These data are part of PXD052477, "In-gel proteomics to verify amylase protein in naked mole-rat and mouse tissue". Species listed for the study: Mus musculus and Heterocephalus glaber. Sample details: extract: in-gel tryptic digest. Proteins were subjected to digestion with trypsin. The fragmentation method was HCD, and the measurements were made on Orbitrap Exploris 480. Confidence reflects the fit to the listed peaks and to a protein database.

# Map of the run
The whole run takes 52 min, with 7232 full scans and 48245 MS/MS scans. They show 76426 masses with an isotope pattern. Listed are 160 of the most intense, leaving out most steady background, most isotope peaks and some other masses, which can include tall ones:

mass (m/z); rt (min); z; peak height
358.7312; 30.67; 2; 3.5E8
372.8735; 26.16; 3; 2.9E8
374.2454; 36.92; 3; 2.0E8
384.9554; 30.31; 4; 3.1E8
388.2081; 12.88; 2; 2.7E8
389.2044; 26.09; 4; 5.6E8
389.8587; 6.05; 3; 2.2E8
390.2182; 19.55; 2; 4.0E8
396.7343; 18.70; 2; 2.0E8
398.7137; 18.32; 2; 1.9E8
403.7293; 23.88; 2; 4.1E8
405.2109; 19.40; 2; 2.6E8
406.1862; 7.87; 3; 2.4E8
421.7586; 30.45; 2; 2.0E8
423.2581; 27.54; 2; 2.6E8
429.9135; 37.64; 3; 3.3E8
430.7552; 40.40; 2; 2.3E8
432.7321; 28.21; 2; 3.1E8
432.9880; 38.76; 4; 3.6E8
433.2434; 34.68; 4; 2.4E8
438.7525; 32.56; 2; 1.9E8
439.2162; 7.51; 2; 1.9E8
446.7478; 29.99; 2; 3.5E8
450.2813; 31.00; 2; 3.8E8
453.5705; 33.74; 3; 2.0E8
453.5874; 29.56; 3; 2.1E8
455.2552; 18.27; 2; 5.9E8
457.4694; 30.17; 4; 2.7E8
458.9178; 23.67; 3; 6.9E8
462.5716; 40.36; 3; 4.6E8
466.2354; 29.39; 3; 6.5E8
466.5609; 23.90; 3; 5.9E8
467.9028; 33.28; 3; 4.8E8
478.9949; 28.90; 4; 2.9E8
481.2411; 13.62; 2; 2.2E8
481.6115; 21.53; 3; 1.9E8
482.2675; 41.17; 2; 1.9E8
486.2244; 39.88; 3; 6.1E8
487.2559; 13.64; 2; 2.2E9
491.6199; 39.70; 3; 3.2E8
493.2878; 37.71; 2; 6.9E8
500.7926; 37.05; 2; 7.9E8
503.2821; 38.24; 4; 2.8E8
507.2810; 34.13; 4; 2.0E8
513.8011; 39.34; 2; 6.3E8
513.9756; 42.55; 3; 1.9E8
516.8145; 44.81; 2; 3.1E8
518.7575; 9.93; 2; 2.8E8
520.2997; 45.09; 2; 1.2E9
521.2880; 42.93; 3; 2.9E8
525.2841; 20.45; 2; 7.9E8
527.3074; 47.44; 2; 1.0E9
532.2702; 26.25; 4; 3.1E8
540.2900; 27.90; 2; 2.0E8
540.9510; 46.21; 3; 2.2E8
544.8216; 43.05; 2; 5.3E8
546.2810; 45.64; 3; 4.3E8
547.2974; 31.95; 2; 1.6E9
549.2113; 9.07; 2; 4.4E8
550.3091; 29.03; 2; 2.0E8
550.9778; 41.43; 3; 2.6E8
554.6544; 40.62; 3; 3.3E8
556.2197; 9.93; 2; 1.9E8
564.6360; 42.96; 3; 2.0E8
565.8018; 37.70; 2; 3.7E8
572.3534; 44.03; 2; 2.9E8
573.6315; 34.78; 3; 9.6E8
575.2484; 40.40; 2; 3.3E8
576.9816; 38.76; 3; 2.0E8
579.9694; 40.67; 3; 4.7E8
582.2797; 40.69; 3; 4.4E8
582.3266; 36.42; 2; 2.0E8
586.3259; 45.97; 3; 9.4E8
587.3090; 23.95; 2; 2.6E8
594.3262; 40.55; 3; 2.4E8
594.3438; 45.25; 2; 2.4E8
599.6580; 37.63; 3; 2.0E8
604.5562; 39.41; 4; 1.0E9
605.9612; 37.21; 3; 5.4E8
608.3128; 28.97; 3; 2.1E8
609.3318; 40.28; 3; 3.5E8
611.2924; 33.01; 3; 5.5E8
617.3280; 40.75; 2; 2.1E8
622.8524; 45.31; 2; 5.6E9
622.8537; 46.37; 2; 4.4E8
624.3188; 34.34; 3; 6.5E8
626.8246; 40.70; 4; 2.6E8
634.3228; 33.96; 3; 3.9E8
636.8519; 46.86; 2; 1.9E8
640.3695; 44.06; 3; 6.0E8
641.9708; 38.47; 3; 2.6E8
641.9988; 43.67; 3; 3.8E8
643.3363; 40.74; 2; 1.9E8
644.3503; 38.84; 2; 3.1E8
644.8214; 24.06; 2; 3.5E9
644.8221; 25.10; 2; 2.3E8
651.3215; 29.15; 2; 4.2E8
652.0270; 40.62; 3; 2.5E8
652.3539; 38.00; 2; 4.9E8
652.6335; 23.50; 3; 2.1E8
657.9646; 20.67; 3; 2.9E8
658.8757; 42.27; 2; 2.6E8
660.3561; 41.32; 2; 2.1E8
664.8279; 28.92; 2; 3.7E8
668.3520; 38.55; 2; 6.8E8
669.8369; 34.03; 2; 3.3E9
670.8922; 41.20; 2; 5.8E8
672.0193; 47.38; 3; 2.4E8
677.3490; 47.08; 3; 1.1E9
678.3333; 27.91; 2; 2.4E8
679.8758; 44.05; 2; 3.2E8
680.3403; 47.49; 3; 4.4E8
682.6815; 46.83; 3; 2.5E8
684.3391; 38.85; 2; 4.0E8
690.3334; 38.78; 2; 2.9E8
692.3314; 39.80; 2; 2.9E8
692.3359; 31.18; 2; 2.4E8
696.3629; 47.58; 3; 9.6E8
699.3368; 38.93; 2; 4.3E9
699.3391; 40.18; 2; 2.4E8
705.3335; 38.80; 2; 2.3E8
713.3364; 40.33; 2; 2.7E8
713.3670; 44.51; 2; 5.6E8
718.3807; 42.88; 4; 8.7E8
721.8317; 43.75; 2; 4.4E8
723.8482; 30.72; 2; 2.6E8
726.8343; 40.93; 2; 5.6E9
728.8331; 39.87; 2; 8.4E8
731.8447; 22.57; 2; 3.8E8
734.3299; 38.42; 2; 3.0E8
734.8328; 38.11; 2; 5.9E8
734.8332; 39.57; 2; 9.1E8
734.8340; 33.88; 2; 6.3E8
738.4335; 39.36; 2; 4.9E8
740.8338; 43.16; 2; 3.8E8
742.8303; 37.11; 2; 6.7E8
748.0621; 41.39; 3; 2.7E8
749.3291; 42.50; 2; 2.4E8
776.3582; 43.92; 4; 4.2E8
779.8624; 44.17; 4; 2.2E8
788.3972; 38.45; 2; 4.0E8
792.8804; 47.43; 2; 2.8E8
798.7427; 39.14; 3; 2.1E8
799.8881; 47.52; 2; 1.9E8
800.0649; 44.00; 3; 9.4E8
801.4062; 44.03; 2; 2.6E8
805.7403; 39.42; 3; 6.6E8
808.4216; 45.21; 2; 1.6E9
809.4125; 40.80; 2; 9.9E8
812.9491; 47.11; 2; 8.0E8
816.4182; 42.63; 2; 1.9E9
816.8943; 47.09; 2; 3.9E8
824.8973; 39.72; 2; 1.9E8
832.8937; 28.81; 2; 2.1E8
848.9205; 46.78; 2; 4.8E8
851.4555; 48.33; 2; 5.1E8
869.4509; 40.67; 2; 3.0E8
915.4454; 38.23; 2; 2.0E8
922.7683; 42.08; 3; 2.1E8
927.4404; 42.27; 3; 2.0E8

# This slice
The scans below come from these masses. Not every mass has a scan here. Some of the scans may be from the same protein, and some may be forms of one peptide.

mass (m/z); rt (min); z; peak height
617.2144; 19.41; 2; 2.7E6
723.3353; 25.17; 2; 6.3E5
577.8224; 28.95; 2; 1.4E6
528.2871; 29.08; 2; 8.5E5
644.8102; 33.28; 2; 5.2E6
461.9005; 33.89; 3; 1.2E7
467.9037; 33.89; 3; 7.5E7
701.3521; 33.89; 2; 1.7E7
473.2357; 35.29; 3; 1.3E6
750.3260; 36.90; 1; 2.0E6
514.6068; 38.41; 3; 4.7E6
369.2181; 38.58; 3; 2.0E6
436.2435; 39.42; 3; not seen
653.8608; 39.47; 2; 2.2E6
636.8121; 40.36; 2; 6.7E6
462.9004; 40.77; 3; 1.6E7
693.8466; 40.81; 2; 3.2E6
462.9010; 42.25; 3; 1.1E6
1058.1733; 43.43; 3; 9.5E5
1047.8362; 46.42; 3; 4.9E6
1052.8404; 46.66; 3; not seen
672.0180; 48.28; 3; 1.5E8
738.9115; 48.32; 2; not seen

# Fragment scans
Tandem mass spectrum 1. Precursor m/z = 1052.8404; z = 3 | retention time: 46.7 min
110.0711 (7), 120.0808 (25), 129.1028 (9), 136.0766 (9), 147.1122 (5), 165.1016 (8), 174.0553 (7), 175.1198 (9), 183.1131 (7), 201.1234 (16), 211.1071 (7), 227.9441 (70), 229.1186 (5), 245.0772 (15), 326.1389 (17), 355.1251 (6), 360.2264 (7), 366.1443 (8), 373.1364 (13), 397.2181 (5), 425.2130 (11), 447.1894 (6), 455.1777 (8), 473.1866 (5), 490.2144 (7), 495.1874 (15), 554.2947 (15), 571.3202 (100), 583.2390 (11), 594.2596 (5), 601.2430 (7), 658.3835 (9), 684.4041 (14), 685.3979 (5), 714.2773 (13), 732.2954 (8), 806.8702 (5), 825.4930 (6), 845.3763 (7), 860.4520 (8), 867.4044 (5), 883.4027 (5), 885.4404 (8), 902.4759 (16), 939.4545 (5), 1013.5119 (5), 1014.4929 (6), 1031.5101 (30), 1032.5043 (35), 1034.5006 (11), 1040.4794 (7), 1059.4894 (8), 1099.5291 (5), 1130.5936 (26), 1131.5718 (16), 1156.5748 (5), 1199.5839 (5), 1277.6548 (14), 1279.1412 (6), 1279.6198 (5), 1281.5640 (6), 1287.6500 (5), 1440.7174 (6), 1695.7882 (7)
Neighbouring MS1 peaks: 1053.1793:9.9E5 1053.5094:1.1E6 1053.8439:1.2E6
Sequence: EVDEQMLNVQNKNSSYFVEW[+31.9898]IPNNVK
Confidence: fairly confident
Annotated peaks: y1 (147.11) | y3 (360.23) | y5 (571.32) | y6 (684.40) | y7 (902.48) | y8 (1031.51) | y9 (1130.59) | y10 (1277.65) | y11 (1440.72) | y18++ (1099.53) | y19++ (1156.57) | b2 (229.12) | b4 (473.19) | b5 (601.24) | b6 (732.30) | b7 (845.38) | y1-H2O (129.10) | y5-NH3 (554.29) | y7-NH3 (885.44) | y8-H2O (1013.51) | y8-NH3 (1014.49) | b2-H2O (211.11) | b3-H2O (326.14) | b4-H2O (455.18) | b5-H2O (583.24) | b6-H2O (714.28) | b9-H2O (1040.48) | b14-NH3++ (806.87) | a2 (201.12) | int. DE (245.08) | int. DEQ-H2O (355.13) | int. DEQ (373.14) | int. PNNV (425.21) | int. VEW[+31.9898] (447.19) | int. FVEW[+31.9898] (594.26) | F immonium (120.08) | Y immonium (136.08) | y8 M+1 (1032.50)

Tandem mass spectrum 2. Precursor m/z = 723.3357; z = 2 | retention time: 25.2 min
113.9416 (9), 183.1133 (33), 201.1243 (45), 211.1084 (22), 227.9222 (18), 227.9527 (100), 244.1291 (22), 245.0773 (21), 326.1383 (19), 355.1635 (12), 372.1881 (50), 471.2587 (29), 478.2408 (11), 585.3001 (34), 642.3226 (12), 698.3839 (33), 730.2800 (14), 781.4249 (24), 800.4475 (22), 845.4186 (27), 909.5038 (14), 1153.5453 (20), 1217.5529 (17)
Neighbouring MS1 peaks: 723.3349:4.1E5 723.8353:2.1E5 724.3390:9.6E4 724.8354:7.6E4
Sequence: EVDEQM[+15.9949]LNVQN[-17.0265]K
Confidence: leaning
Could also be: EVDEQM[+15.9949]LNVQ[-17.0265]NK (doubtful)
Same sequence; the site is what is uncertain.
Annotated peaks under the best match: y2 (244.13) | y3 (372.19) | y4 (471.26) | y5 (585.30) | y6 (698.38) | y7 (845.42) | y10 (1217.55) | y3-NH3 (355.16) | y7-CH4SO (781.42) | y10-CH4SO (1153.55) | b2-H2O (211.11) | b3-H2O (326.14) | a2 (201.12) | int. DE (245.08)

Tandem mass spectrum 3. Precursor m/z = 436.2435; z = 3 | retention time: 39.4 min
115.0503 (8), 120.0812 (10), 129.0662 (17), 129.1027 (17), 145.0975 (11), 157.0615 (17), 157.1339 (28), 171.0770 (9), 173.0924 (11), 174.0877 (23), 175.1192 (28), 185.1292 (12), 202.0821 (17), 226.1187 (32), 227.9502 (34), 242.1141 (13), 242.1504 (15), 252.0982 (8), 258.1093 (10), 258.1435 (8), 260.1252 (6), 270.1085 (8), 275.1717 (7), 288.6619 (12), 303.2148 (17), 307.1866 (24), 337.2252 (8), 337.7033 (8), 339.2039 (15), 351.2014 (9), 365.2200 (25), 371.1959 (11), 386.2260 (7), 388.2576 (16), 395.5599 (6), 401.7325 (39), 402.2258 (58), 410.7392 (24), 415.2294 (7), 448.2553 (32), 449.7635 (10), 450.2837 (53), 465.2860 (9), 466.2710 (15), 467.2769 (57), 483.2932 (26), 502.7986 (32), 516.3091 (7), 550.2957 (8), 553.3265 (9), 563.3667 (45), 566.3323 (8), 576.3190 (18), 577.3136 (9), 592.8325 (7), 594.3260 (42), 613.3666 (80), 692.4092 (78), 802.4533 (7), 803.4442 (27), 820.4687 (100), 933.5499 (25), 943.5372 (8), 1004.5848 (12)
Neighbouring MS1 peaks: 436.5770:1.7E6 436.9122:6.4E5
Sequence: NSTAIQELFKR
Confidence: confident
Annotated peaks: y1 (175.12) | y2 (303.21) | y3 (450.28) | y4 (563.37) | y5 (692.41) | y6 (820.47) | y6++ (410.74) | y7 (933.55) | y7++ (467.28) | y8 (1004.58) | y8++ (502.80) | y9++ (553.33) | b2 (202.08) | y5-H2O++ (337.70) | y6-H2O (802.45) | y6-NH3 (803.44) | y6-H2O++ (401.73) | y6-NH3++ (402.23) | a2 (174.09) | int. TA-CO (145.10) | int. AI-CO (157.13) | int. TA (173.09) | int. AI (185.13) | int. STA-H2O (242.11) | int. IQ (242.15) | int. QE (258.11) | int. STA (260.13) | int. IQE (371.20) | F immonium (120.08)

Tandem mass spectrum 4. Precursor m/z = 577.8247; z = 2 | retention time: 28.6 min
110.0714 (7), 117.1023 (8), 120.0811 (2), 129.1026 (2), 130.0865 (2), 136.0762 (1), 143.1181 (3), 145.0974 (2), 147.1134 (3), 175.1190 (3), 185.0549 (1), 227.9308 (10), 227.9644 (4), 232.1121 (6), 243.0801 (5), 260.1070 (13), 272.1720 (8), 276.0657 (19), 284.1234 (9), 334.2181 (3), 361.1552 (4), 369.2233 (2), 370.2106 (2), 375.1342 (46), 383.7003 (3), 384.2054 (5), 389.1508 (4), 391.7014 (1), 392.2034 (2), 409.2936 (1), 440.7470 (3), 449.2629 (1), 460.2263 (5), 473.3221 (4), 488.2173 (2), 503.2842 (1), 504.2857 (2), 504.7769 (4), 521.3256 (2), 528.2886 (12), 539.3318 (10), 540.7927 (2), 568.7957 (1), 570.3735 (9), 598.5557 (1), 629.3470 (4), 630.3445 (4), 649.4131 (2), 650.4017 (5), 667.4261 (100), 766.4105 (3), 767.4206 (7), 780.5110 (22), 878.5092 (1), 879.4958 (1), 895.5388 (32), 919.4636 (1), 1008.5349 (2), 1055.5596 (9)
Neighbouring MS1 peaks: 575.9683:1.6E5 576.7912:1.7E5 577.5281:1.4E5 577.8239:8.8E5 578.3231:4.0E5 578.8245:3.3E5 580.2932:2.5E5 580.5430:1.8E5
Sequence: VC[+57.0215]DIPPRGLK
Confidence: confident
Annotated peaks: y1 (147.11) | y4 (473.32) | y5 (570.37) | y6 (667.43) | y6++ (334.22) | y7 (780.51) | y8 (895.54) | y9++ (528.29) | b2 (260.11) | b3 (375.13) | b4 (488.22) | b9 (1008.53) | y1-H2O (129.10) | y1-NH3 (130.09) | y6-NH3 (650.40) | y8-NH3 (878.51) | a2 (232.11) | a4 (460.23) | int. C[+57.0215]D (276.07) | int. C[+57.0215]DI (389.15)

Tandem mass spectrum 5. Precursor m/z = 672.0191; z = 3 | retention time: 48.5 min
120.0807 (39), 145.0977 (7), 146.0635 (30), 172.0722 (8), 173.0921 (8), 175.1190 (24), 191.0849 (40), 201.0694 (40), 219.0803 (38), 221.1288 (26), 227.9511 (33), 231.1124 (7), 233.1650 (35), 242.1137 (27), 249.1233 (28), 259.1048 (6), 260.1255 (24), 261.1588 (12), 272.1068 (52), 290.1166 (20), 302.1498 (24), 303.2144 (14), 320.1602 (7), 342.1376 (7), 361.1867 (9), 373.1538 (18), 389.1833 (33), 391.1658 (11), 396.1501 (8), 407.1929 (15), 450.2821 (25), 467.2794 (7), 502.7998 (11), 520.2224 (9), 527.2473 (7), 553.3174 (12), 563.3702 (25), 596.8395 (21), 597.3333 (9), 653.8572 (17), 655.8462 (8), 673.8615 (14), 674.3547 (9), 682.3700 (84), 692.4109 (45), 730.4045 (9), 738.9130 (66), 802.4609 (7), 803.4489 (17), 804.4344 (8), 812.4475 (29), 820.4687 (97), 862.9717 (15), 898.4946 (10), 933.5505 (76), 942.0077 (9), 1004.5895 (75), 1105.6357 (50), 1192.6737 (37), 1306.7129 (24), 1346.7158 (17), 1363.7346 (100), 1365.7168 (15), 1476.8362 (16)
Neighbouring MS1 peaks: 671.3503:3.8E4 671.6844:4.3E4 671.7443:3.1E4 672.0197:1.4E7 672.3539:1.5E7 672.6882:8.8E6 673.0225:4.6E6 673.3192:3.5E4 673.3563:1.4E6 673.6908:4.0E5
Compared with scan 3, the neutral mass is about 707.33 Da heavier. The peaks in common include scan 3's y4, y5, y6, y7, y7++, y8, y8++ and y9++.
Sequence: MSATFIGNSTAIQELFKR
Confidence: confident
Annotated peaks: y1 (175.12) | y2 (303.21) | y3 (450.28) | y4 (563.37) | y5 (692.41) | y6 (820.47) | y7 (933.55) | y7++ (467.28) | y8 (1004.59) | y8++ (502.80) | y9 (1105.64) | y9++ (553.32) | y10 (1192.67) | y10++ (596.84) | y11 (1306.71) | y11++ (653.86) | y12 (1363.73) | y12++ (682.37) | y13++ (738.91) | y14++ (812.45) | y15++ (862.97) | y16++ (898.49) | y17++ (942.01) | b2 (219.08) | b3 (290.12) | b4 (391.17) | y6-H2O (802.46) | y6-NH3 (803.45) | y12-NH3 (1346.72) | y12-NH3++ (673.86) | y13-NH3++ (730.40) | b2-H2O (201.07) | b3-H2O (272.11) | b4-H2O (373.15) | b5-H2O (520.22) | a2 (191.08) | int. AT-CO (145.10) | int. GN (172.07) | int. AT (173.09) | int. TF-CO (221.13) | int. TF-H2O (231.11) | int. FI-CO (233.17) | int. SAT-H2O (242.11) | int. TF (249.12) | int. GNS (259.10) | int. SAT (260.13) | int. FI (261.16) | int. ATF-H2O (302.15) | int. ATF (320.16) | int. SATF (407.19) | F immonium (120.08)

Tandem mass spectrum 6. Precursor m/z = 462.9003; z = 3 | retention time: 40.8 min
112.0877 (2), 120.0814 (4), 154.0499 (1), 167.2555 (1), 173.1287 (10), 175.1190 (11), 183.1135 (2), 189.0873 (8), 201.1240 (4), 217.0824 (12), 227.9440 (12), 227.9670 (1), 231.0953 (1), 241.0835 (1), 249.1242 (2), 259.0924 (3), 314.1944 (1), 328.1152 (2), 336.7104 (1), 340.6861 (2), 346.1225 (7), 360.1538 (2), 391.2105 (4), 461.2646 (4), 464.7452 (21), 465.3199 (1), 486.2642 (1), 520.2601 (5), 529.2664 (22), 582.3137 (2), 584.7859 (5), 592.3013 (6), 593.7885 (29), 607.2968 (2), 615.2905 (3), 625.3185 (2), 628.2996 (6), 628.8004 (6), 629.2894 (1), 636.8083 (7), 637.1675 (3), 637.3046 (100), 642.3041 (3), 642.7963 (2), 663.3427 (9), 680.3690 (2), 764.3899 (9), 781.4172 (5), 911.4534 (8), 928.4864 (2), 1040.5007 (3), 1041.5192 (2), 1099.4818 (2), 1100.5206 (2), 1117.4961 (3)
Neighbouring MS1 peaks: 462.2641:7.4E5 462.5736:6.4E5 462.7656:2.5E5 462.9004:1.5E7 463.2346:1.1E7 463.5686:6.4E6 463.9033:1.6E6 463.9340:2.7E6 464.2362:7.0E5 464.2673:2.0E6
Sequence: ISEQ[+0.9840]FTAMFRR
Confidence: confident
Annotated peaks: y1 (175.12) | y5 (680.37) | y5++ (340.69) | y6 (781.42) | y6++ (391.21) | y7 (928.49) | y7++ (464.75) | y8++ (529.27) | y9++ (593.79) | y10++ (637.30) | b2 (201.12) | y2-NH3 (314.19) | y3-NH3 (461.26) | y4-NH3 (592.30) | y5-NH3 (663.34) | y6-NH3 (764.39) | y7-NH3 (911.45) | y8-NH3 (1040.50) | y8-H2O++ (520.26) | y9-H2O++ (584.79) | y10-H2O++ (628.30) | b2-H2O (183.11) | a2 (173.13) | int. SE-CO (189.09) | int. SE (217.08) | int. EQ[+0.9840]-H2O (241.08) | int. FT (249.12) | int. EQ[+0.9840] (259.09) | int. SEQ[+0.9840]-H2O (328.12) | int. SEQ[+0.9840] (346.12) | R-NH3 immonium (112.09) | F immonium (120.08) | y10-H2O++ M+1 (628.80)

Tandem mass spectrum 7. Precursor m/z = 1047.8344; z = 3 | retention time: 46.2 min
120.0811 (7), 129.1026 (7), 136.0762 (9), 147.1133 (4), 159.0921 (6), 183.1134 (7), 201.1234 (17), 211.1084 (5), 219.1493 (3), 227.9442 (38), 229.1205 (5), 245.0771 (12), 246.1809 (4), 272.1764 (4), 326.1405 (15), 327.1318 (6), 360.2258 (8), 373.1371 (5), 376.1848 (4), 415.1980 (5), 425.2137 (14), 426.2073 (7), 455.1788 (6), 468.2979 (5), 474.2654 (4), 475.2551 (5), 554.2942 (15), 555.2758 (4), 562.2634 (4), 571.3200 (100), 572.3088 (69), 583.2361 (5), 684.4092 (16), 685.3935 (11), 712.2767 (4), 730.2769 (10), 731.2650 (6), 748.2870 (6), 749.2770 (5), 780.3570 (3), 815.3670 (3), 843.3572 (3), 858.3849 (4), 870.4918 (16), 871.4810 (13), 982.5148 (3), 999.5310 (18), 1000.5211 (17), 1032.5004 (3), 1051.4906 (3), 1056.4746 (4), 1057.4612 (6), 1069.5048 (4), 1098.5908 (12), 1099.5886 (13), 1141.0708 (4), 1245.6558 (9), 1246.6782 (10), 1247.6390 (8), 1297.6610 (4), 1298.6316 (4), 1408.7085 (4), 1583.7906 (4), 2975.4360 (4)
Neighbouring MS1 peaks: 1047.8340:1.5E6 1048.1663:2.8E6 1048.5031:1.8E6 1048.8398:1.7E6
Sequence: EVDEQM[+15.9949]LNVQNKN[+0.9840]SSYFVEWIPNNVK
Confidence: doubtful
Could also be: EVDEQM[+15.9949]LNVQN[+0.9840]KNSSYFVEWIPNNVK (doubtful); EVDEQM[+15.9949]LNVQ[+0.9840]NKNSSYFVEWIPNNVK (doubtful); EVDEQM[+15.9949]LN[+0.9840]VQNKNSSYFVEWIPNNVK (doubtful)
Same sequence; the site is what is uncertain.
Annotated peaks under the best match: y1 (147.11) | y2 (246.18) | y3 (360.23) | y4 (474.27) | y5 (571.32) | y6 (684.41) | y7 (870.49) | y8 (999.53) | y9 (1098.59) | y10 (1245.66) | y11 (1408.71) | y19++ (1141.07) | b2 (229.12) | b6 (748.29) | b13++ (780.36) | y1-H2O (129.10) | y5-NH3 (554.29) | y8-NH3 (982.51) | b2-H2O (211.11) | b3-H2O (326.14) | b4-H2O (455.18) | b5-H2O (583.24) | b6-H2O (730.28) | b6-NH3 (731.27) | b7-H2O (843.36) | b9-H2O (1056.47) | b9-NH3 (1057.46) | b14-NH3++ (815.37) | b15-H2O++ (858.38) | a2 (201.12) | int. DE (245.08) | int. DEQ (373.14) | int. VEW (415.20) | int. PNNV (425.21) | F immonium (120.08) | Y immonium (136.08) | W immonium (159.09) | y9 M+1 (1099.59)

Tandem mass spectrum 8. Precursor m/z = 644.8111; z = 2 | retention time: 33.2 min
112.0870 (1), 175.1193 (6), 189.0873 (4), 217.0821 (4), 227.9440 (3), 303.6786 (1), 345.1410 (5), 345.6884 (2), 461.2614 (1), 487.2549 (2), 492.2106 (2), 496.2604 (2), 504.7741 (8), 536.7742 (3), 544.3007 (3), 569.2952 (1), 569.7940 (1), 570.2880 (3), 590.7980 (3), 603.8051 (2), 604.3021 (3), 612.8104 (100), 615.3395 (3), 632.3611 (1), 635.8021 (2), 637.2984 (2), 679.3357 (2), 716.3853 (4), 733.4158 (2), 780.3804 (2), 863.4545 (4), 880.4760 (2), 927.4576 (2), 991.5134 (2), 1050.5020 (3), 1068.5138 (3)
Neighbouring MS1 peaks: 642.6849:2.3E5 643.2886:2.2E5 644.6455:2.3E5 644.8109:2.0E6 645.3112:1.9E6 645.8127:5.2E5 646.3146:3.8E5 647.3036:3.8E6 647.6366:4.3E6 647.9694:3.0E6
Sequence: SEQFTAM[+15.9949]FRR
Confidence: leaning
Annotated peaks: y1 (175.12) | y8++ (536.77) | b2 (217.08) | b3 (345.14) | b4 (492.21) | y3-NH3 (461.26) | y5-CH4SO (632.36) | y5-NH3 (679.34) | y6-CH4SO (733.42) | y6-NH3 (780.38) | y7-CH4SO (880.48) | y7-NH3 (927.46) | y8-CH4SO++ (504.77) | b9-CH4SO (1050.50) | a2 (189.09) | prec-CH4SO++ (612.81) | prec-H2O++ (635.80) | R-NH3 immonium (112.09)

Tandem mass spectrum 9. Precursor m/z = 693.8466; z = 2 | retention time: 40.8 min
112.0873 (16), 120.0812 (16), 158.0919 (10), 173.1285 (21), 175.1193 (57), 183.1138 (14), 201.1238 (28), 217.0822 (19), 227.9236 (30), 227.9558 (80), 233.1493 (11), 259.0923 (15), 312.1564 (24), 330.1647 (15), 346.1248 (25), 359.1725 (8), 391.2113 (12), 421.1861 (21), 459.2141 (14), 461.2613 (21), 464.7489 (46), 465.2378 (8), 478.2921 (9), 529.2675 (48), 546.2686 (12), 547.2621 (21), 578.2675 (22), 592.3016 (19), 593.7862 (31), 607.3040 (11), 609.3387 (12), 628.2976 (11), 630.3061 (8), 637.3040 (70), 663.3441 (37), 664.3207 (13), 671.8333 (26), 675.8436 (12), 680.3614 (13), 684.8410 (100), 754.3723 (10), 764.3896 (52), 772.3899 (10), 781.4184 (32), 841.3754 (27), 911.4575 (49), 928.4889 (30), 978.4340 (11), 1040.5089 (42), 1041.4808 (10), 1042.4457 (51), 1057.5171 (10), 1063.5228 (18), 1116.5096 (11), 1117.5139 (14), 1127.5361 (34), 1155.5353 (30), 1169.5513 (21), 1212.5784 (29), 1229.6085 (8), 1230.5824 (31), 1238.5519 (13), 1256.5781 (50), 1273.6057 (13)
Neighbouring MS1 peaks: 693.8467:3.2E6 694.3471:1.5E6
Same neutral mass as scan 6, at another charge and at about the same time. The peaks in common include scan 6's y5, y6, y6++, y7, y7++, y8++, y9++ and y10++.
Sequence: ISEQ[+0.9840]FTAMFRR
Confidence: confident
Annotated peaks: y1 (175.12) | y3 (478.29) | y4 (609.34) | y5 (680.36) | y6 (781.42) | y6++ (391.21) | y7 (928.49) | y7++ (464.75) | y8 (1057.52) | y8++ (529.27) | y9++ (593.79) | y10 (1273.61) | y10++ (637.30) | b2 (201.12) | b3 (330.16) | b4 (459.21) | b10 (1212.58) | y1-NH3 (158.09) | y3-NH3 (461.26) | y4-NH3 (592.30) | y5-NH3 (663.34) | y6-NH3 (764.39) | y7-NH3 (911.46) | y8-NH3 (1040.51) | y9-NH3 (1169.55) | y10-NH3 (1256.58) | y10-H2O++ (628.30) | b2-H2O (183.11) | b3-H2O (312.16) | a2 (173.13) | prec-H2O++ (684.84) | int. SE (217.08) | int. EQ[+0.9840] (259.09) | int. SEQ[+0.9840] (346.12) | R-NH3 immonium (112.09) | F immonium (120.08)

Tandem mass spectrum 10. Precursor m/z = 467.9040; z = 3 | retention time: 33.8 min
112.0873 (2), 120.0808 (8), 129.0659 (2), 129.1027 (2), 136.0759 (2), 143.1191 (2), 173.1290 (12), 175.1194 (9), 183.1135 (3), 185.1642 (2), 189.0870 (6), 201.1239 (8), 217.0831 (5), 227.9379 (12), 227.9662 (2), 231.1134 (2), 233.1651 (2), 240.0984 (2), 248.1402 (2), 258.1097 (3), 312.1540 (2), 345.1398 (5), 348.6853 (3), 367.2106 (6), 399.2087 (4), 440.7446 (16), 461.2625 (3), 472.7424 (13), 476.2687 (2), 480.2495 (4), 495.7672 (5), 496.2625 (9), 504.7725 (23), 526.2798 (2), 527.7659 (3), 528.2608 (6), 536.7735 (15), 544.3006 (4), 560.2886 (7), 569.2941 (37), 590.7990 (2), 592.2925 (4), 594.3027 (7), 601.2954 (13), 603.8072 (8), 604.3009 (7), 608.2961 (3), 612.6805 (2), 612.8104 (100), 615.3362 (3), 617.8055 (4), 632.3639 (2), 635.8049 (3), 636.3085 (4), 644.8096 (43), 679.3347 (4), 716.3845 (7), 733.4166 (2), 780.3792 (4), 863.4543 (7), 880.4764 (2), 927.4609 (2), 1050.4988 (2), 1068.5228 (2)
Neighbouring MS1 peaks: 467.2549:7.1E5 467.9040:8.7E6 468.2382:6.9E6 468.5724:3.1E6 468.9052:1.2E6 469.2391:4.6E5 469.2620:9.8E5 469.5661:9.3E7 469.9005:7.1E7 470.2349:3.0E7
Against scan 6, the neutral mass is about 15.01 Da heavier. The peaks in common include scan 6's b2 and y1. Shifted by that mass, divided by the ion's charge: scan 6's y8++ to 536.77, y9++ to 601.30, y10++ to 644.81.
Sequence: ISEQFTAM[+15.9949]FRR
Confidence: confident
Annotated peaks: y1 (175.12) | y5++ (348.69) | y6++ (399.21) | y7++ (472.74) | y8++ (536.77) | y9++ (601.30) | y10++ (644.81) | b2 (201.12) | y3-NH3 (461.26) | y4-NH3 (608.30) | y5-CH4SO (632.36) | y5-NH3 (679.33) | y6-CH4SO (733.42) | y6-NH3 (780.38) | y6-CH4SO++ (367.21) | y7-CH4SO (880.48) | y7-NH3 (927.46) | y7-CH4SO++ (440.74) | y8-CH4SO++ (504.77) | y8-H2O++ (527.77) | y8-NH3++ (528.26) | y9-CH4SO++ (569.29) | y9-H2O++ (592.29) | y10-CH4SO++ (612.81) | y10-H2O++ (635.80) | b2-H2O (183.11) | b3-H2O (312.15) | a2 (173.13) | int. SEQ (345.14) | R-NH3 immonium (112.09) | F immonium (120.08) | y10-H2O++ M+1 (636.31)

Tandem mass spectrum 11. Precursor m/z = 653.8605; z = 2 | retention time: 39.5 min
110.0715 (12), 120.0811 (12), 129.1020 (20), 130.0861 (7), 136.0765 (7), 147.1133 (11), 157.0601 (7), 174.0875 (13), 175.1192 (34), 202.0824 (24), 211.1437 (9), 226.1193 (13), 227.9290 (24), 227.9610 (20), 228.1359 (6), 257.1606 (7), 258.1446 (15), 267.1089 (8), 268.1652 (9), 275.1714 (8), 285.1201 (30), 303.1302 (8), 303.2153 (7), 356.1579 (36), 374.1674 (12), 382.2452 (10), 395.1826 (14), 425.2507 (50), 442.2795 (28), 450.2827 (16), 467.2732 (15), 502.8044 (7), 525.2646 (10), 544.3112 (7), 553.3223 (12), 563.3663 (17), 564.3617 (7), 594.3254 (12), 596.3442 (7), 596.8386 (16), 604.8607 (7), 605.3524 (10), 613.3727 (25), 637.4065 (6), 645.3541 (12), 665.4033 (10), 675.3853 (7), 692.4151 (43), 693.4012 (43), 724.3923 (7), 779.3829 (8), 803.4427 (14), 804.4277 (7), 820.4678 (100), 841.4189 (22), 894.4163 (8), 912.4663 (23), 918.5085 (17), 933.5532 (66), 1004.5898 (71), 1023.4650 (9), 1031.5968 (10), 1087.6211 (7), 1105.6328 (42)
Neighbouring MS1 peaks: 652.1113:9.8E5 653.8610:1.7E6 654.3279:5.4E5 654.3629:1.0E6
Same neutral mass as scan 3, at another charge and at about the same time. Shared peaks include scan 3's y2, y3, y4, y5, y6, y7, y8 and y9++.
Sequence: NSTAIQELFKR
Confidence: confident
Annotated peaks: y1 (175.12) | y2 (303.22) | y3 (450.28) | y4 (563.37) | y5 (692.42) | y6 (820.47) | y7 (933.55) | y8 (1004.59) | y9 (1105.63) | y9++ (553.32) | y10++ (596.84) | b2 (202.08) | b3 (303.13) | b4 (374.17) | y5-NH3 (675.39) | y6-NH3 (803.44) | y9-H2O (1087.62) | b3-H2O (285.12) | b4-H2O (356.16) | a2 (174.09) | F immonium (120.08)

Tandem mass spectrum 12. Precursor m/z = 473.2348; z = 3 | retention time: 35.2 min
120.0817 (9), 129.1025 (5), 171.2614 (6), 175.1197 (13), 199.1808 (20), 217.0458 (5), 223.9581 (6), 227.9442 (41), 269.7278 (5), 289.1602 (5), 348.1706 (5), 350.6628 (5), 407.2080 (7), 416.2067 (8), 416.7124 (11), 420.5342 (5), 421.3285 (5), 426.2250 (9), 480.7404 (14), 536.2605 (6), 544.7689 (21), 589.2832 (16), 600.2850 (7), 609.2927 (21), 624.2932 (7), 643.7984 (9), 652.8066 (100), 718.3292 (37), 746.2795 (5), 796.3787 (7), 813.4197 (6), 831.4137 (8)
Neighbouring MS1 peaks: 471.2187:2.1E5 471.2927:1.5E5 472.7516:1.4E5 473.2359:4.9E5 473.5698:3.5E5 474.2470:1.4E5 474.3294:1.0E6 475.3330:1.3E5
Against scan 10, this peptide measures about 15.99 Da heavier. Recurring here: scan 10's y1. Moved by the same mass, divided by the ion's charge: that scan's y6++ to 407.21, y7++ to 480.74, y8++ to 544.77, y9++ to 609.29, y10++ to 652.81.
Sequence: ISEQFTAM[+31.9898]FRR
Confidence: fairly confident
Annotated peaks: y1 (175.12) | y6 (813.42) | y6++ (407.21) | y7++ (480.74) | y8++ (544.77) | y9++ (609.29) | y10++ (652.81) | y4-NH3 (624.29) | y5-NH3++ (348.17) | y6-NH3 (796.38) | y8-NH3++ (536.26) | y9-H2O++ (600.29) | y10-H2O++ (643.80) | F immonium (120.08)

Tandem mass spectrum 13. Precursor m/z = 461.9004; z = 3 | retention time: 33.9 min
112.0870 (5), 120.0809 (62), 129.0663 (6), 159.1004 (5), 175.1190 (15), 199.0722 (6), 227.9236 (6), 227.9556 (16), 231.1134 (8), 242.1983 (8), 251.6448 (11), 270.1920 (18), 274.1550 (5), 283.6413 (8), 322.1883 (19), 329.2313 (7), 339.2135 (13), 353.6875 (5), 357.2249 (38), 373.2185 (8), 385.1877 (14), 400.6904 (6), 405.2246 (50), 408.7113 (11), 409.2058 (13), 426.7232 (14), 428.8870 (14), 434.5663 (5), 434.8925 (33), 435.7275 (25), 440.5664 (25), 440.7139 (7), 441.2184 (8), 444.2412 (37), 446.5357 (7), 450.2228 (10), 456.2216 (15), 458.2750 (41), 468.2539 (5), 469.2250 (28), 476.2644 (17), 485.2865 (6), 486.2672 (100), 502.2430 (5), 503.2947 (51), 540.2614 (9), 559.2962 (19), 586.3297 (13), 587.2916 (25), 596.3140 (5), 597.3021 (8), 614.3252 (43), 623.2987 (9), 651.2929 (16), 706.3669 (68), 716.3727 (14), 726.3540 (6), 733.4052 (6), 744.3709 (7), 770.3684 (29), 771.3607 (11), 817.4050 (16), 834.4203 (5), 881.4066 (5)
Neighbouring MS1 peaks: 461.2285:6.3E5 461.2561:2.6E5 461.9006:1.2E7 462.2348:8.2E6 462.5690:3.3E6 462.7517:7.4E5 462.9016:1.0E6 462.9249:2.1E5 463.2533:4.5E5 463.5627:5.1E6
Sequence: RISEQFT[-18.0106]AM[+15.9949]FR
Confidence: fairly confident
Annotated peaks: y1 (175.12) | y2 (322.19) | y3 (469.23) | y4 (540.26) | y5 (623.30) | y6 (770.37) | b2 (270.19) | b3 (357.22) | b4 (486.27) | b5 (614.33) | y3-CH4SO (405.22) | y4-CH4SO (476.26) | y5-CH4SO (559.30) | y6-CH4SO (706.37) | y7-NH3 (881.41) | y7-H2O++ (440.71) | b3-H2O (339.21) | b4-H2O (468.25) | b5-H2O (596.31) | b5-NH3 (597.30) | b6-NH3 (744.37) | a2 (242.20) | a3 (329.23) | a4 (458.28) | a5 (586.33) | prec-CH4SO+++ (440.57) | prec-NH3+++ (456.22) | R-NH3 immonium (112.09) | F immonium (120.08)

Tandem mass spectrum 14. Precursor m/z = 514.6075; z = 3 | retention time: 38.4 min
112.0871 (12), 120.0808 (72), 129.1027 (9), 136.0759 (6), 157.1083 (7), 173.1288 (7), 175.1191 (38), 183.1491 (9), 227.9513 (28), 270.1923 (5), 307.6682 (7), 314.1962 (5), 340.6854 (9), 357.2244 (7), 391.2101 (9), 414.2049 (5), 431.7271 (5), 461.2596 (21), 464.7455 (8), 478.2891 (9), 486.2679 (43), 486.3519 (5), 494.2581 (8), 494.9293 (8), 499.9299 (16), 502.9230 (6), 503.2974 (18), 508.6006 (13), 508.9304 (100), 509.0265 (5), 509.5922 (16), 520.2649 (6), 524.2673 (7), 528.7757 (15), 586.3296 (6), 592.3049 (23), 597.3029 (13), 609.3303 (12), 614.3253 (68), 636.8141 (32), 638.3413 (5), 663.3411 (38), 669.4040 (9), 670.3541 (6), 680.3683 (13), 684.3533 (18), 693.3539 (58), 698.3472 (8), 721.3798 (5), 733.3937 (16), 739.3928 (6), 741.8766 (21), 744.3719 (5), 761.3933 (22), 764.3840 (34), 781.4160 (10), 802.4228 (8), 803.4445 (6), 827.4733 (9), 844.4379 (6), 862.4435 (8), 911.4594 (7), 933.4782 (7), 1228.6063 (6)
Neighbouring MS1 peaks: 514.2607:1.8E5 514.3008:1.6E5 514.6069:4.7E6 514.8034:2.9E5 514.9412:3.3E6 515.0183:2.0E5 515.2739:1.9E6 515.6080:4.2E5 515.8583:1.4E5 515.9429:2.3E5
Against scan 6, the neutral mass is about 155.12 Da heavier. The peaks in common include that scan's y1, y5, y5++, y6, y6++ and y7++.
Sequence: RISEQFTAMFRR
Confidence: confident
Annotated peaks: y1 (175.12) | y3 (478.29) | y4 (609.33) | y5 (680.37) | y5++ (340.69) | y6 (781.42) | y6++ (391.21) | y7++ (464.75) | y8++ (528.78) | y10++ (636.81) | y11++ (693.35) | b2 (270.19) | b3 (357.22) | b4 (486.27) | b5 (614.33) | b5++ (307.67) | b6 (761.39) | b7 (862.44) | b7++ (431.73) | b8 (933.48) | b11++ (684.35) | y1-H2O (157.11) | y2-NH3 (314.20) | y3-NH3 (461.26) | y4-NH3 (592.30) | y5-NH3 (663.34) | y6-NH3 (764.38) | y7-NH3 (911.46) | y8-NH3++ (520.26) | b5-NH3 (597.30) | b6-NH3 (744.37) | b7-H2O (844.44) | a5 (586.33) | prec-H2O+++ (508.60) | prec-NH3+++ (508.93) | R-NH3 immonium (112.09) | F immonium (120.08)

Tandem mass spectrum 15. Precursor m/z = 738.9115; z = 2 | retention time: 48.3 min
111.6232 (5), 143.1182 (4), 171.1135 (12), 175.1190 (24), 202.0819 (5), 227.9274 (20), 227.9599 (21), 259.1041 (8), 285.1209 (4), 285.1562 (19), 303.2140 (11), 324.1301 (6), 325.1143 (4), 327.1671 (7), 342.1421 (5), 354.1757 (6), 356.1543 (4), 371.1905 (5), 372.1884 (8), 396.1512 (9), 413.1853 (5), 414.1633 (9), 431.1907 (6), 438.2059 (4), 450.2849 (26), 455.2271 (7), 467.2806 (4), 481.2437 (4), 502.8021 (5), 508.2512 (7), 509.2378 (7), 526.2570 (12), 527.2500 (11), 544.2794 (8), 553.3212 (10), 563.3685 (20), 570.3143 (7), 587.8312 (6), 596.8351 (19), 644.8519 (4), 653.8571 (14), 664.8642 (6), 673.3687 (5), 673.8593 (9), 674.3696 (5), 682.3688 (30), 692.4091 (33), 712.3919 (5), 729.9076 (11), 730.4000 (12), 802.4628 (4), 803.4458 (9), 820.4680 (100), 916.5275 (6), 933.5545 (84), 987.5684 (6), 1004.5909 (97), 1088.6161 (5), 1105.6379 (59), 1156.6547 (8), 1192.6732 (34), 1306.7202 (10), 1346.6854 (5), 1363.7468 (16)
Compared with scan 3, the neutral mass is about 170.10 Da heavier. Recurring here: scan 3's y4, y5, y6, y7, y7++, y8, y8++ and y9++. Moved by the same mass: scan 3's b2 to 372.19 (b4 here).
Sequence: IGNSTAIQELFKR
Confidence: confident
Annotated peaks: y1 (175.12) | y2 (303.21) | y3 (450.28) | y4 (563.37) | y5 (692.41) | y6 (820.47) | y7 (933.55) | y7++ (467.28) | y8 (1004.59) | y8++ (502.80) | y9 (1105.64) | y9++ (553.32) | y10 (1192.67) | y10++ (596.84) | y11 (1306.72) | y11++ (653.86) | y12 (1363.75) | y12++ (682.37) | b2 (171.11) | b3 (285.16) | b4 (372.19) | b6 (544.28) | y6-H2O (802.46) | y6-NH3 (803.45) | y7-NH3 (916.53) | y8-NH3 (987.57) | y9-NH3 (1088.62) | y10-H2O++ (587.83) | y11-H2O++ (644.85) | y12-H2O++ (673.37) | y12-NH3++ (673.86) | b4-H2O (354.18) | b5-H2O (455.23) | b6-H2O (526.26) | b6-NH3 (527.25) | a2 (143.12) | prec-H2O++ (729.91) | prec-NH3++ (730.40) | int. NS (202.08) | int. GNS (259.10) | int. IQE (371.19)

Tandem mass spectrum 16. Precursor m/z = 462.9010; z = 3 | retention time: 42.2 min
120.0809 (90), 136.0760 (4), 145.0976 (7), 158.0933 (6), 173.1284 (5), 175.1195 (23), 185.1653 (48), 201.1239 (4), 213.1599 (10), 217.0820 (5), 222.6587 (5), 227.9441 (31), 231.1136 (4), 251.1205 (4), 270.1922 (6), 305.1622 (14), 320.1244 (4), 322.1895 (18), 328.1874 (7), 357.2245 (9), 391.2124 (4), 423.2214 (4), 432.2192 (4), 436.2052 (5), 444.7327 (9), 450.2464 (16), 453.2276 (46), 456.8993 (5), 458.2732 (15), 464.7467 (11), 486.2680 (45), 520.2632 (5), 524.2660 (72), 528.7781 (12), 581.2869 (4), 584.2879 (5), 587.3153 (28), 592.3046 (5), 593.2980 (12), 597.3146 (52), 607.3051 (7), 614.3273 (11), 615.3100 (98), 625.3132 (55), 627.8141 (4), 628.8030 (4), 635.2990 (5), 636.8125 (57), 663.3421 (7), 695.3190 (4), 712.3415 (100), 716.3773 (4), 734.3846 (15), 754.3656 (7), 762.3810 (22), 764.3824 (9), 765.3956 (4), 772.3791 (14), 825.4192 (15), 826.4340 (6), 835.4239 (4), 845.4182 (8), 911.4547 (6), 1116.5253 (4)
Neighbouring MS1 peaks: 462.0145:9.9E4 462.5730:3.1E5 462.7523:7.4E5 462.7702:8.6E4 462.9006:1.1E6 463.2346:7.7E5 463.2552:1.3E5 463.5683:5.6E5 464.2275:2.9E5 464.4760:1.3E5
Against scan 14, the neutral mass is about 155.12 Da lighter. Recurring here: scan 14's b2, b3, b4 and y1.
Sequence: RISEQ[+0.9840]FTAMFR
Confidence: fairly confident
Annotated peaks: y1 (175.12) | y2 (322.19) | y3 (453.23) | y4 (524.27) | y5 (625.31) | y6 (772.38) | b2 (270.19) | b3 (357.22) | b4 (486.27) | b5 (615.31) | b6 (762.38) | b7++ (432.22) | y1-NH3 (158.09) | y2-NH3 (305.16) | y3-NH3 (436.21) | y5-H2O (607.31) | y6-H2O (754.37) | b7-H2O (845.42) | a4 (458.27) | a5 (587.32) | a6 (734.38) | prec-H2O+++ (456.90) | int. IS-CO (173.13) | int. IS (201.12) | int. SE (217.08) | F immonium (120.08)

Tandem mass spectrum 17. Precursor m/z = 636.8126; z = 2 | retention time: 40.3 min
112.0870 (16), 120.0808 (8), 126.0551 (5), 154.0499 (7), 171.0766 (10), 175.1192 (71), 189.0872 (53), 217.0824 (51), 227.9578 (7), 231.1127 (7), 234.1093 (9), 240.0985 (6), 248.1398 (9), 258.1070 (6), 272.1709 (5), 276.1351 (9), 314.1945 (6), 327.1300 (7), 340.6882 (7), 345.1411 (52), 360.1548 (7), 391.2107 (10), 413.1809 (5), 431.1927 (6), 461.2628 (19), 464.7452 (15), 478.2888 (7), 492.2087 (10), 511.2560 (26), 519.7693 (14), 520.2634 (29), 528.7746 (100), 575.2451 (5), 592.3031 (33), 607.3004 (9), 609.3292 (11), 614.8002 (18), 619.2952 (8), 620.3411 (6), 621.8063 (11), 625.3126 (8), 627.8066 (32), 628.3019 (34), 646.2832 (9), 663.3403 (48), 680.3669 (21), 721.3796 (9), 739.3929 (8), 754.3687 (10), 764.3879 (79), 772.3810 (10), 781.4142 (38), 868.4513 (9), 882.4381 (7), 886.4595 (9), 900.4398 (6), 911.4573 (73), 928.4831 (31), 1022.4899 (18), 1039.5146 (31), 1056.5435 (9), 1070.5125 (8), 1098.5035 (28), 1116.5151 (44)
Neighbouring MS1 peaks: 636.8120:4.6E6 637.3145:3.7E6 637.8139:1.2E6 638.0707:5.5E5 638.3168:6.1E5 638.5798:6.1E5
Relative to scan 14, the neutral mass is about 269.19 Da lighter. Recurring here: scan 14's y3, y4, y5, y5++, y6, y6++, y7++ and y8++. Shifted by that mass: scan 14's b4 to 217.08 (b2 here), b5 to 345.14 (b3 here), b6 to 492.21 (b4 here).
Sequence: SEQFTAMFRR
Confidence: confident
Annotated peaks: y1 (175.12) | y3 (478.29) | y4 (609.33) | y5 (680.37) | y5++ (340.69) | y6 (781.41) | y6++ (391.21) | y7 (928.48) | y7++ (464.75) | y8 (1056.54) | y8++ (528.77) | b2 (217.08) | b3 (345.14) | b4 (492.21) | b9 (1098.50) | y2-NH3 (314.19) | y3-NH3 (461.26) | y4-NH3 (592.30) | y5-NH3 (663.34) | y6-NH3 (764.39) | y7-NH3 (911.46) | y8-NH3 (1039.51) | y8-H2O++ (519.77) | y8-NH3++ (520.26) | b3-H2O (327.13) | b5-H2O (575.25) | b6-H2O (646.28) | a2 (189.09) | a9 (1070.51) | prec-H2O++ (627.81) | prec-NH3++ (628.30) | int. EQ-H2O (240.10) | int. QF-CO (248.14) | int. EQ (258.11) | int. QF (276.14) | R-NH3 immonium (112.09) | F immonium (120.08)

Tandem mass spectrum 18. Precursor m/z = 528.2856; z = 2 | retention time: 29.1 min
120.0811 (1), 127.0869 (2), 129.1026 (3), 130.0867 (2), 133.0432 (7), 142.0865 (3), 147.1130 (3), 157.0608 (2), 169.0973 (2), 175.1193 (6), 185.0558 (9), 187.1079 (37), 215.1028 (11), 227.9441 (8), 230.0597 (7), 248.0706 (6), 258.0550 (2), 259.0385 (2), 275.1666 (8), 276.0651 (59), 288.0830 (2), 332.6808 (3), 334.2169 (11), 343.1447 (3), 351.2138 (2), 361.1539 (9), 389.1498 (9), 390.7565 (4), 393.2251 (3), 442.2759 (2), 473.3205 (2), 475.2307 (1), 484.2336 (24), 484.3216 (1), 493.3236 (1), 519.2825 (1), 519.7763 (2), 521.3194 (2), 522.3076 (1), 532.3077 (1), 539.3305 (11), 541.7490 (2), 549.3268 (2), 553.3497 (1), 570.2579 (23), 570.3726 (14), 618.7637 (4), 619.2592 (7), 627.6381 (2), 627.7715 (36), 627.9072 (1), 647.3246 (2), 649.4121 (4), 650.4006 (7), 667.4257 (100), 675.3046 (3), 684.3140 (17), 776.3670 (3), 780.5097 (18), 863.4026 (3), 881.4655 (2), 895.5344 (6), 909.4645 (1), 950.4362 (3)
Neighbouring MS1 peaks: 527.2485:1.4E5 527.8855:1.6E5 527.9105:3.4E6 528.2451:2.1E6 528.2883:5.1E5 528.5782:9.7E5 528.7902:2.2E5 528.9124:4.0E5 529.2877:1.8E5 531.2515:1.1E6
Compared with scan 4, this peptide measures about 99.08 Da lighter. Recurring here: that scan's y1, y4, y5, y6, y6++, y7 and y8. Shifted by that mass: scan 4's b4 to 389.15 (b3 here), b9 to 909.46 (b8 here).
Sequence: C[+57.0215]DIPPRGLK
Confidence: confident
Annotated peaks: y1 (147.11) | y4 (473.32) | y5 (570.37) | y6 (667.43) | y6++ (334.22) | y7 (780.51) | y7++ (390.76) | y8 (895.53) | b2 (276.07) | b3 (389.15) | b8 (909.46) | y1-H2O (129.10) | y1-NH3 (130.09) | y5-NH3 (553.35) | y6-NH3 (650.40) | b2-H2O (258.06) | a1 (133.04) | a2 (248.07) | a3 (361.15) | a8 (881.47) | prec-H2O++ (519.28) | prec-NH3++ (519.78) | int. PPR (351.21) | int. PPRGL (521.32)

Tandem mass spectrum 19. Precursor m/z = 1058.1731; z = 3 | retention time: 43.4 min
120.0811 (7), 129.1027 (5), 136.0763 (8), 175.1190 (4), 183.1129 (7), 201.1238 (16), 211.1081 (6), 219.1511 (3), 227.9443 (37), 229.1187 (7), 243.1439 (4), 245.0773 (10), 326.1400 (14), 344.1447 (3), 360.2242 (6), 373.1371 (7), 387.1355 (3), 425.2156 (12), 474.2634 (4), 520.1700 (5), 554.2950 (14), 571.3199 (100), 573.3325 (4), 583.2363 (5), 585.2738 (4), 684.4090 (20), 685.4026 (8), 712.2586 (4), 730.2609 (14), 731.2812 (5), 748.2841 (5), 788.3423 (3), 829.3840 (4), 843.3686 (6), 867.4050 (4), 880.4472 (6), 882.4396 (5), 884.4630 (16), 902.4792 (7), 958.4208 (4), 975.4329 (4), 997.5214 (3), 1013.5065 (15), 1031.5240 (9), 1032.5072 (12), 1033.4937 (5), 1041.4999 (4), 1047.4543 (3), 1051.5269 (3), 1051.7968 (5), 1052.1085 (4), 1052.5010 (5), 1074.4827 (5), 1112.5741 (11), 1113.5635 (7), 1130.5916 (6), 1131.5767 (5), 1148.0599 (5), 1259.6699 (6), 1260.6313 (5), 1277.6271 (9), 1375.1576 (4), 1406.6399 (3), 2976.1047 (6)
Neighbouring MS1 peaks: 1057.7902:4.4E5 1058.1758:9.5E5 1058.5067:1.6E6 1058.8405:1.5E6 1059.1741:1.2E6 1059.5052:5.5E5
Sequence: EVDEQM[+15.9949]LNVQNKNSSYFVEW[+31.9898]IPNNVK
Confidence: tentative
Annotated peaks: y3 (360.22) | y4 (474.26) | y5 (571.32) | y6 (684.41) | y7 (902.48) | y8 (1031.52) | y9 (1130.59) | y10 (1277.63) | b2 (229.12) | b3 (344.14) | b6 (748.28) | b9 (1074.48) | y1-H2O (129.10) | y5-NH3 (554.30) | y8-H2O (1013.51) | y9-H2O (1112.57) | y9-NH3 (1113.56) | y10-NH3 (1260.63) | y17-NH3++ (1041.50) | y19-NH3++ (1148.06) | y23-NH3++ (1406.64) | b2-H2O (211.11) | b3-H2O (326.14) | b5-H2O (583.24) | b6-H2O (730.26) | b7-H2O (843.37) | a2 (201.12) | prec-NH3+++ (1052.50) | int. NK (243.14) | int. DE (245.08) | int. DEQ (373.14) | int. PNNV (425.22) | int. DEQM[+15.9949] (520.17) | F immonium (120.08) | Y immonium (136.08)

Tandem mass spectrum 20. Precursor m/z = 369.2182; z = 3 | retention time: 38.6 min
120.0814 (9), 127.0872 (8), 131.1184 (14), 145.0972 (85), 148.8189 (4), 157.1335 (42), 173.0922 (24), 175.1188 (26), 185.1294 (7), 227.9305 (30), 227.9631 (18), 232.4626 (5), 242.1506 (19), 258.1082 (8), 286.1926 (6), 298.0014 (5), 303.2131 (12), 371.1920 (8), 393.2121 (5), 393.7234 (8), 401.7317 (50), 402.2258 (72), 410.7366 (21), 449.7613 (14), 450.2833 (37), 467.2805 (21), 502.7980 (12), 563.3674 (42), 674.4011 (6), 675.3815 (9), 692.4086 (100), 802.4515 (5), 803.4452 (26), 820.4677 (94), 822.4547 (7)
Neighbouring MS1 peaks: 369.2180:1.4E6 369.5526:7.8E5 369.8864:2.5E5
Compared with scan 11, the neutral mass is about 201.07 Da lighter. Shared peaks include that scan's y1, y2, y3, y4, y5 and y6. Moved by the same mass: scan 11's b4 to 173.09 (b2 here).
Sequence: TAIQELFKR
Confidence: confident
Annotated peaks: y1 (175.12) | y2 (303.21) | y3 (450.28) | y4 (563.37) | y5 (692.41) | y6 (820.47) | y6++ (410.74) | y7++ (467.28) | y8++ (502.80) | b2 (173.09) | y5-H2O (674.40) | y5-NH3 (675.38) | y6-H2O (802.45) | y6-H2O++ (401.73) | y6-NH3++ (402.23) | a2 (145.10) | int. AI-CO (157.13) | int. AI (185.13) | int. IQ (242.15) | int. QE (258.11) | int. IQE (371.19) | F immonium (120.08)

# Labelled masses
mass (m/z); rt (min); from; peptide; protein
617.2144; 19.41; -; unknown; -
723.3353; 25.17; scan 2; EVDEQM[+15.9949]LNVQN[-17.0265]K (uncertain); Tubb2a (or a close relative), if the peptide is right
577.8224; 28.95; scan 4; VC[+57.0215]DIPPRGLK; Tubb2a (or a close relative)
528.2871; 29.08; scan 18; C[+57.0215]DIPPRGLK; Tubb2a (or a close relative)
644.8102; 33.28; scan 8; SEQFTAM[+15.9949]FRR (uncertain); Tubb2a (or a close relative), if the peptide is right
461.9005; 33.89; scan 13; RISEQFT[-18.0106]AM[+15.9949]FR; Tubb2a (or a close relative)
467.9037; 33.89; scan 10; ISEQFTAM[+15.9949]FRR; Tubb2a (or a close relative)
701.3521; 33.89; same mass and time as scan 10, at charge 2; ISEQFTAM[+15.9949]FRR; Tubb2a (or a close relative)
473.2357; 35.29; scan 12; ISEQFTAM[+31.9898]FRR; Tubb2a (or a close relative)
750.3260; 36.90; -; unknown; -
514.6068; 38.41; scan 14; RISEQFTAMFRR; Tubb2a (or a close relative)
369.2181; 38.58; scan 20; TAIQELFKR; Tubb2a (or a close relative)
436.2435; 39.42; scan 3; NSTAIQELFKR; Tubb2a (or a close relative)
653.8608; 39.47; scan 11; NSTAIQELFKR; Tubb2a (or a close relative)
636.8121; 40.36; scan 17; SEQFTAMFRR; Tubb2a (or a close relative)
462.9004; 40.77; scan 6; ISEQ[+0.9840]FTAMFRR; Tubb2a (or a close relative)
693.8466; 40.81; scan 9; ISEQ[+0.9840]FTAMFRR; Tubb2a (or a close relative)
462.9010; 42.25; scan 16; RISEQ[+0.9840]FTAMFR; Tubb2a (or a close relative)
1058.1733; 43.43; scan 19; EVDEQM[+15.9949]LNVQNKNSSYFVEW[+31.9898]IPNNVK (only a guess); Tubb2a (or a close relative), if the peptide is right
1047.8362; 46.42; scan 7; EVDEQM[+15.9949]LNVQNKN[+0.9840]SSYFVEWIPNNVK (site uncertain); Tubb2a (or a close relative)
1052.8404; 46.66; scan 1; EVDEQMLNVQNKNSSYFVEW[+31.9898]IPNNVK; Tubb2a (or a close relative)
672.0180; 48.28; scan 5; MSATFIGNSTAIQELFKR; Tubb2a (or a close relative)
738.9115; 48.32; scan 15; IGNSTAIQELFKR; Tubb2a (or a close relative)

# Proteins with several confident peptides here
- Scans 1, 3, 4, 5, 6, 7, 9, 10, 11, 12, 13, 14, 15, 16, 17, 18 and 20: 11 peptides of Tubulin beta-2A chain (Tubb2a, Q7TMM9, Mus musculus). These scans cover residues 325-350 and 353-391 of its 445 residues. Each could also come from a close relative. Scans 2, 8 and 19 may belong here too.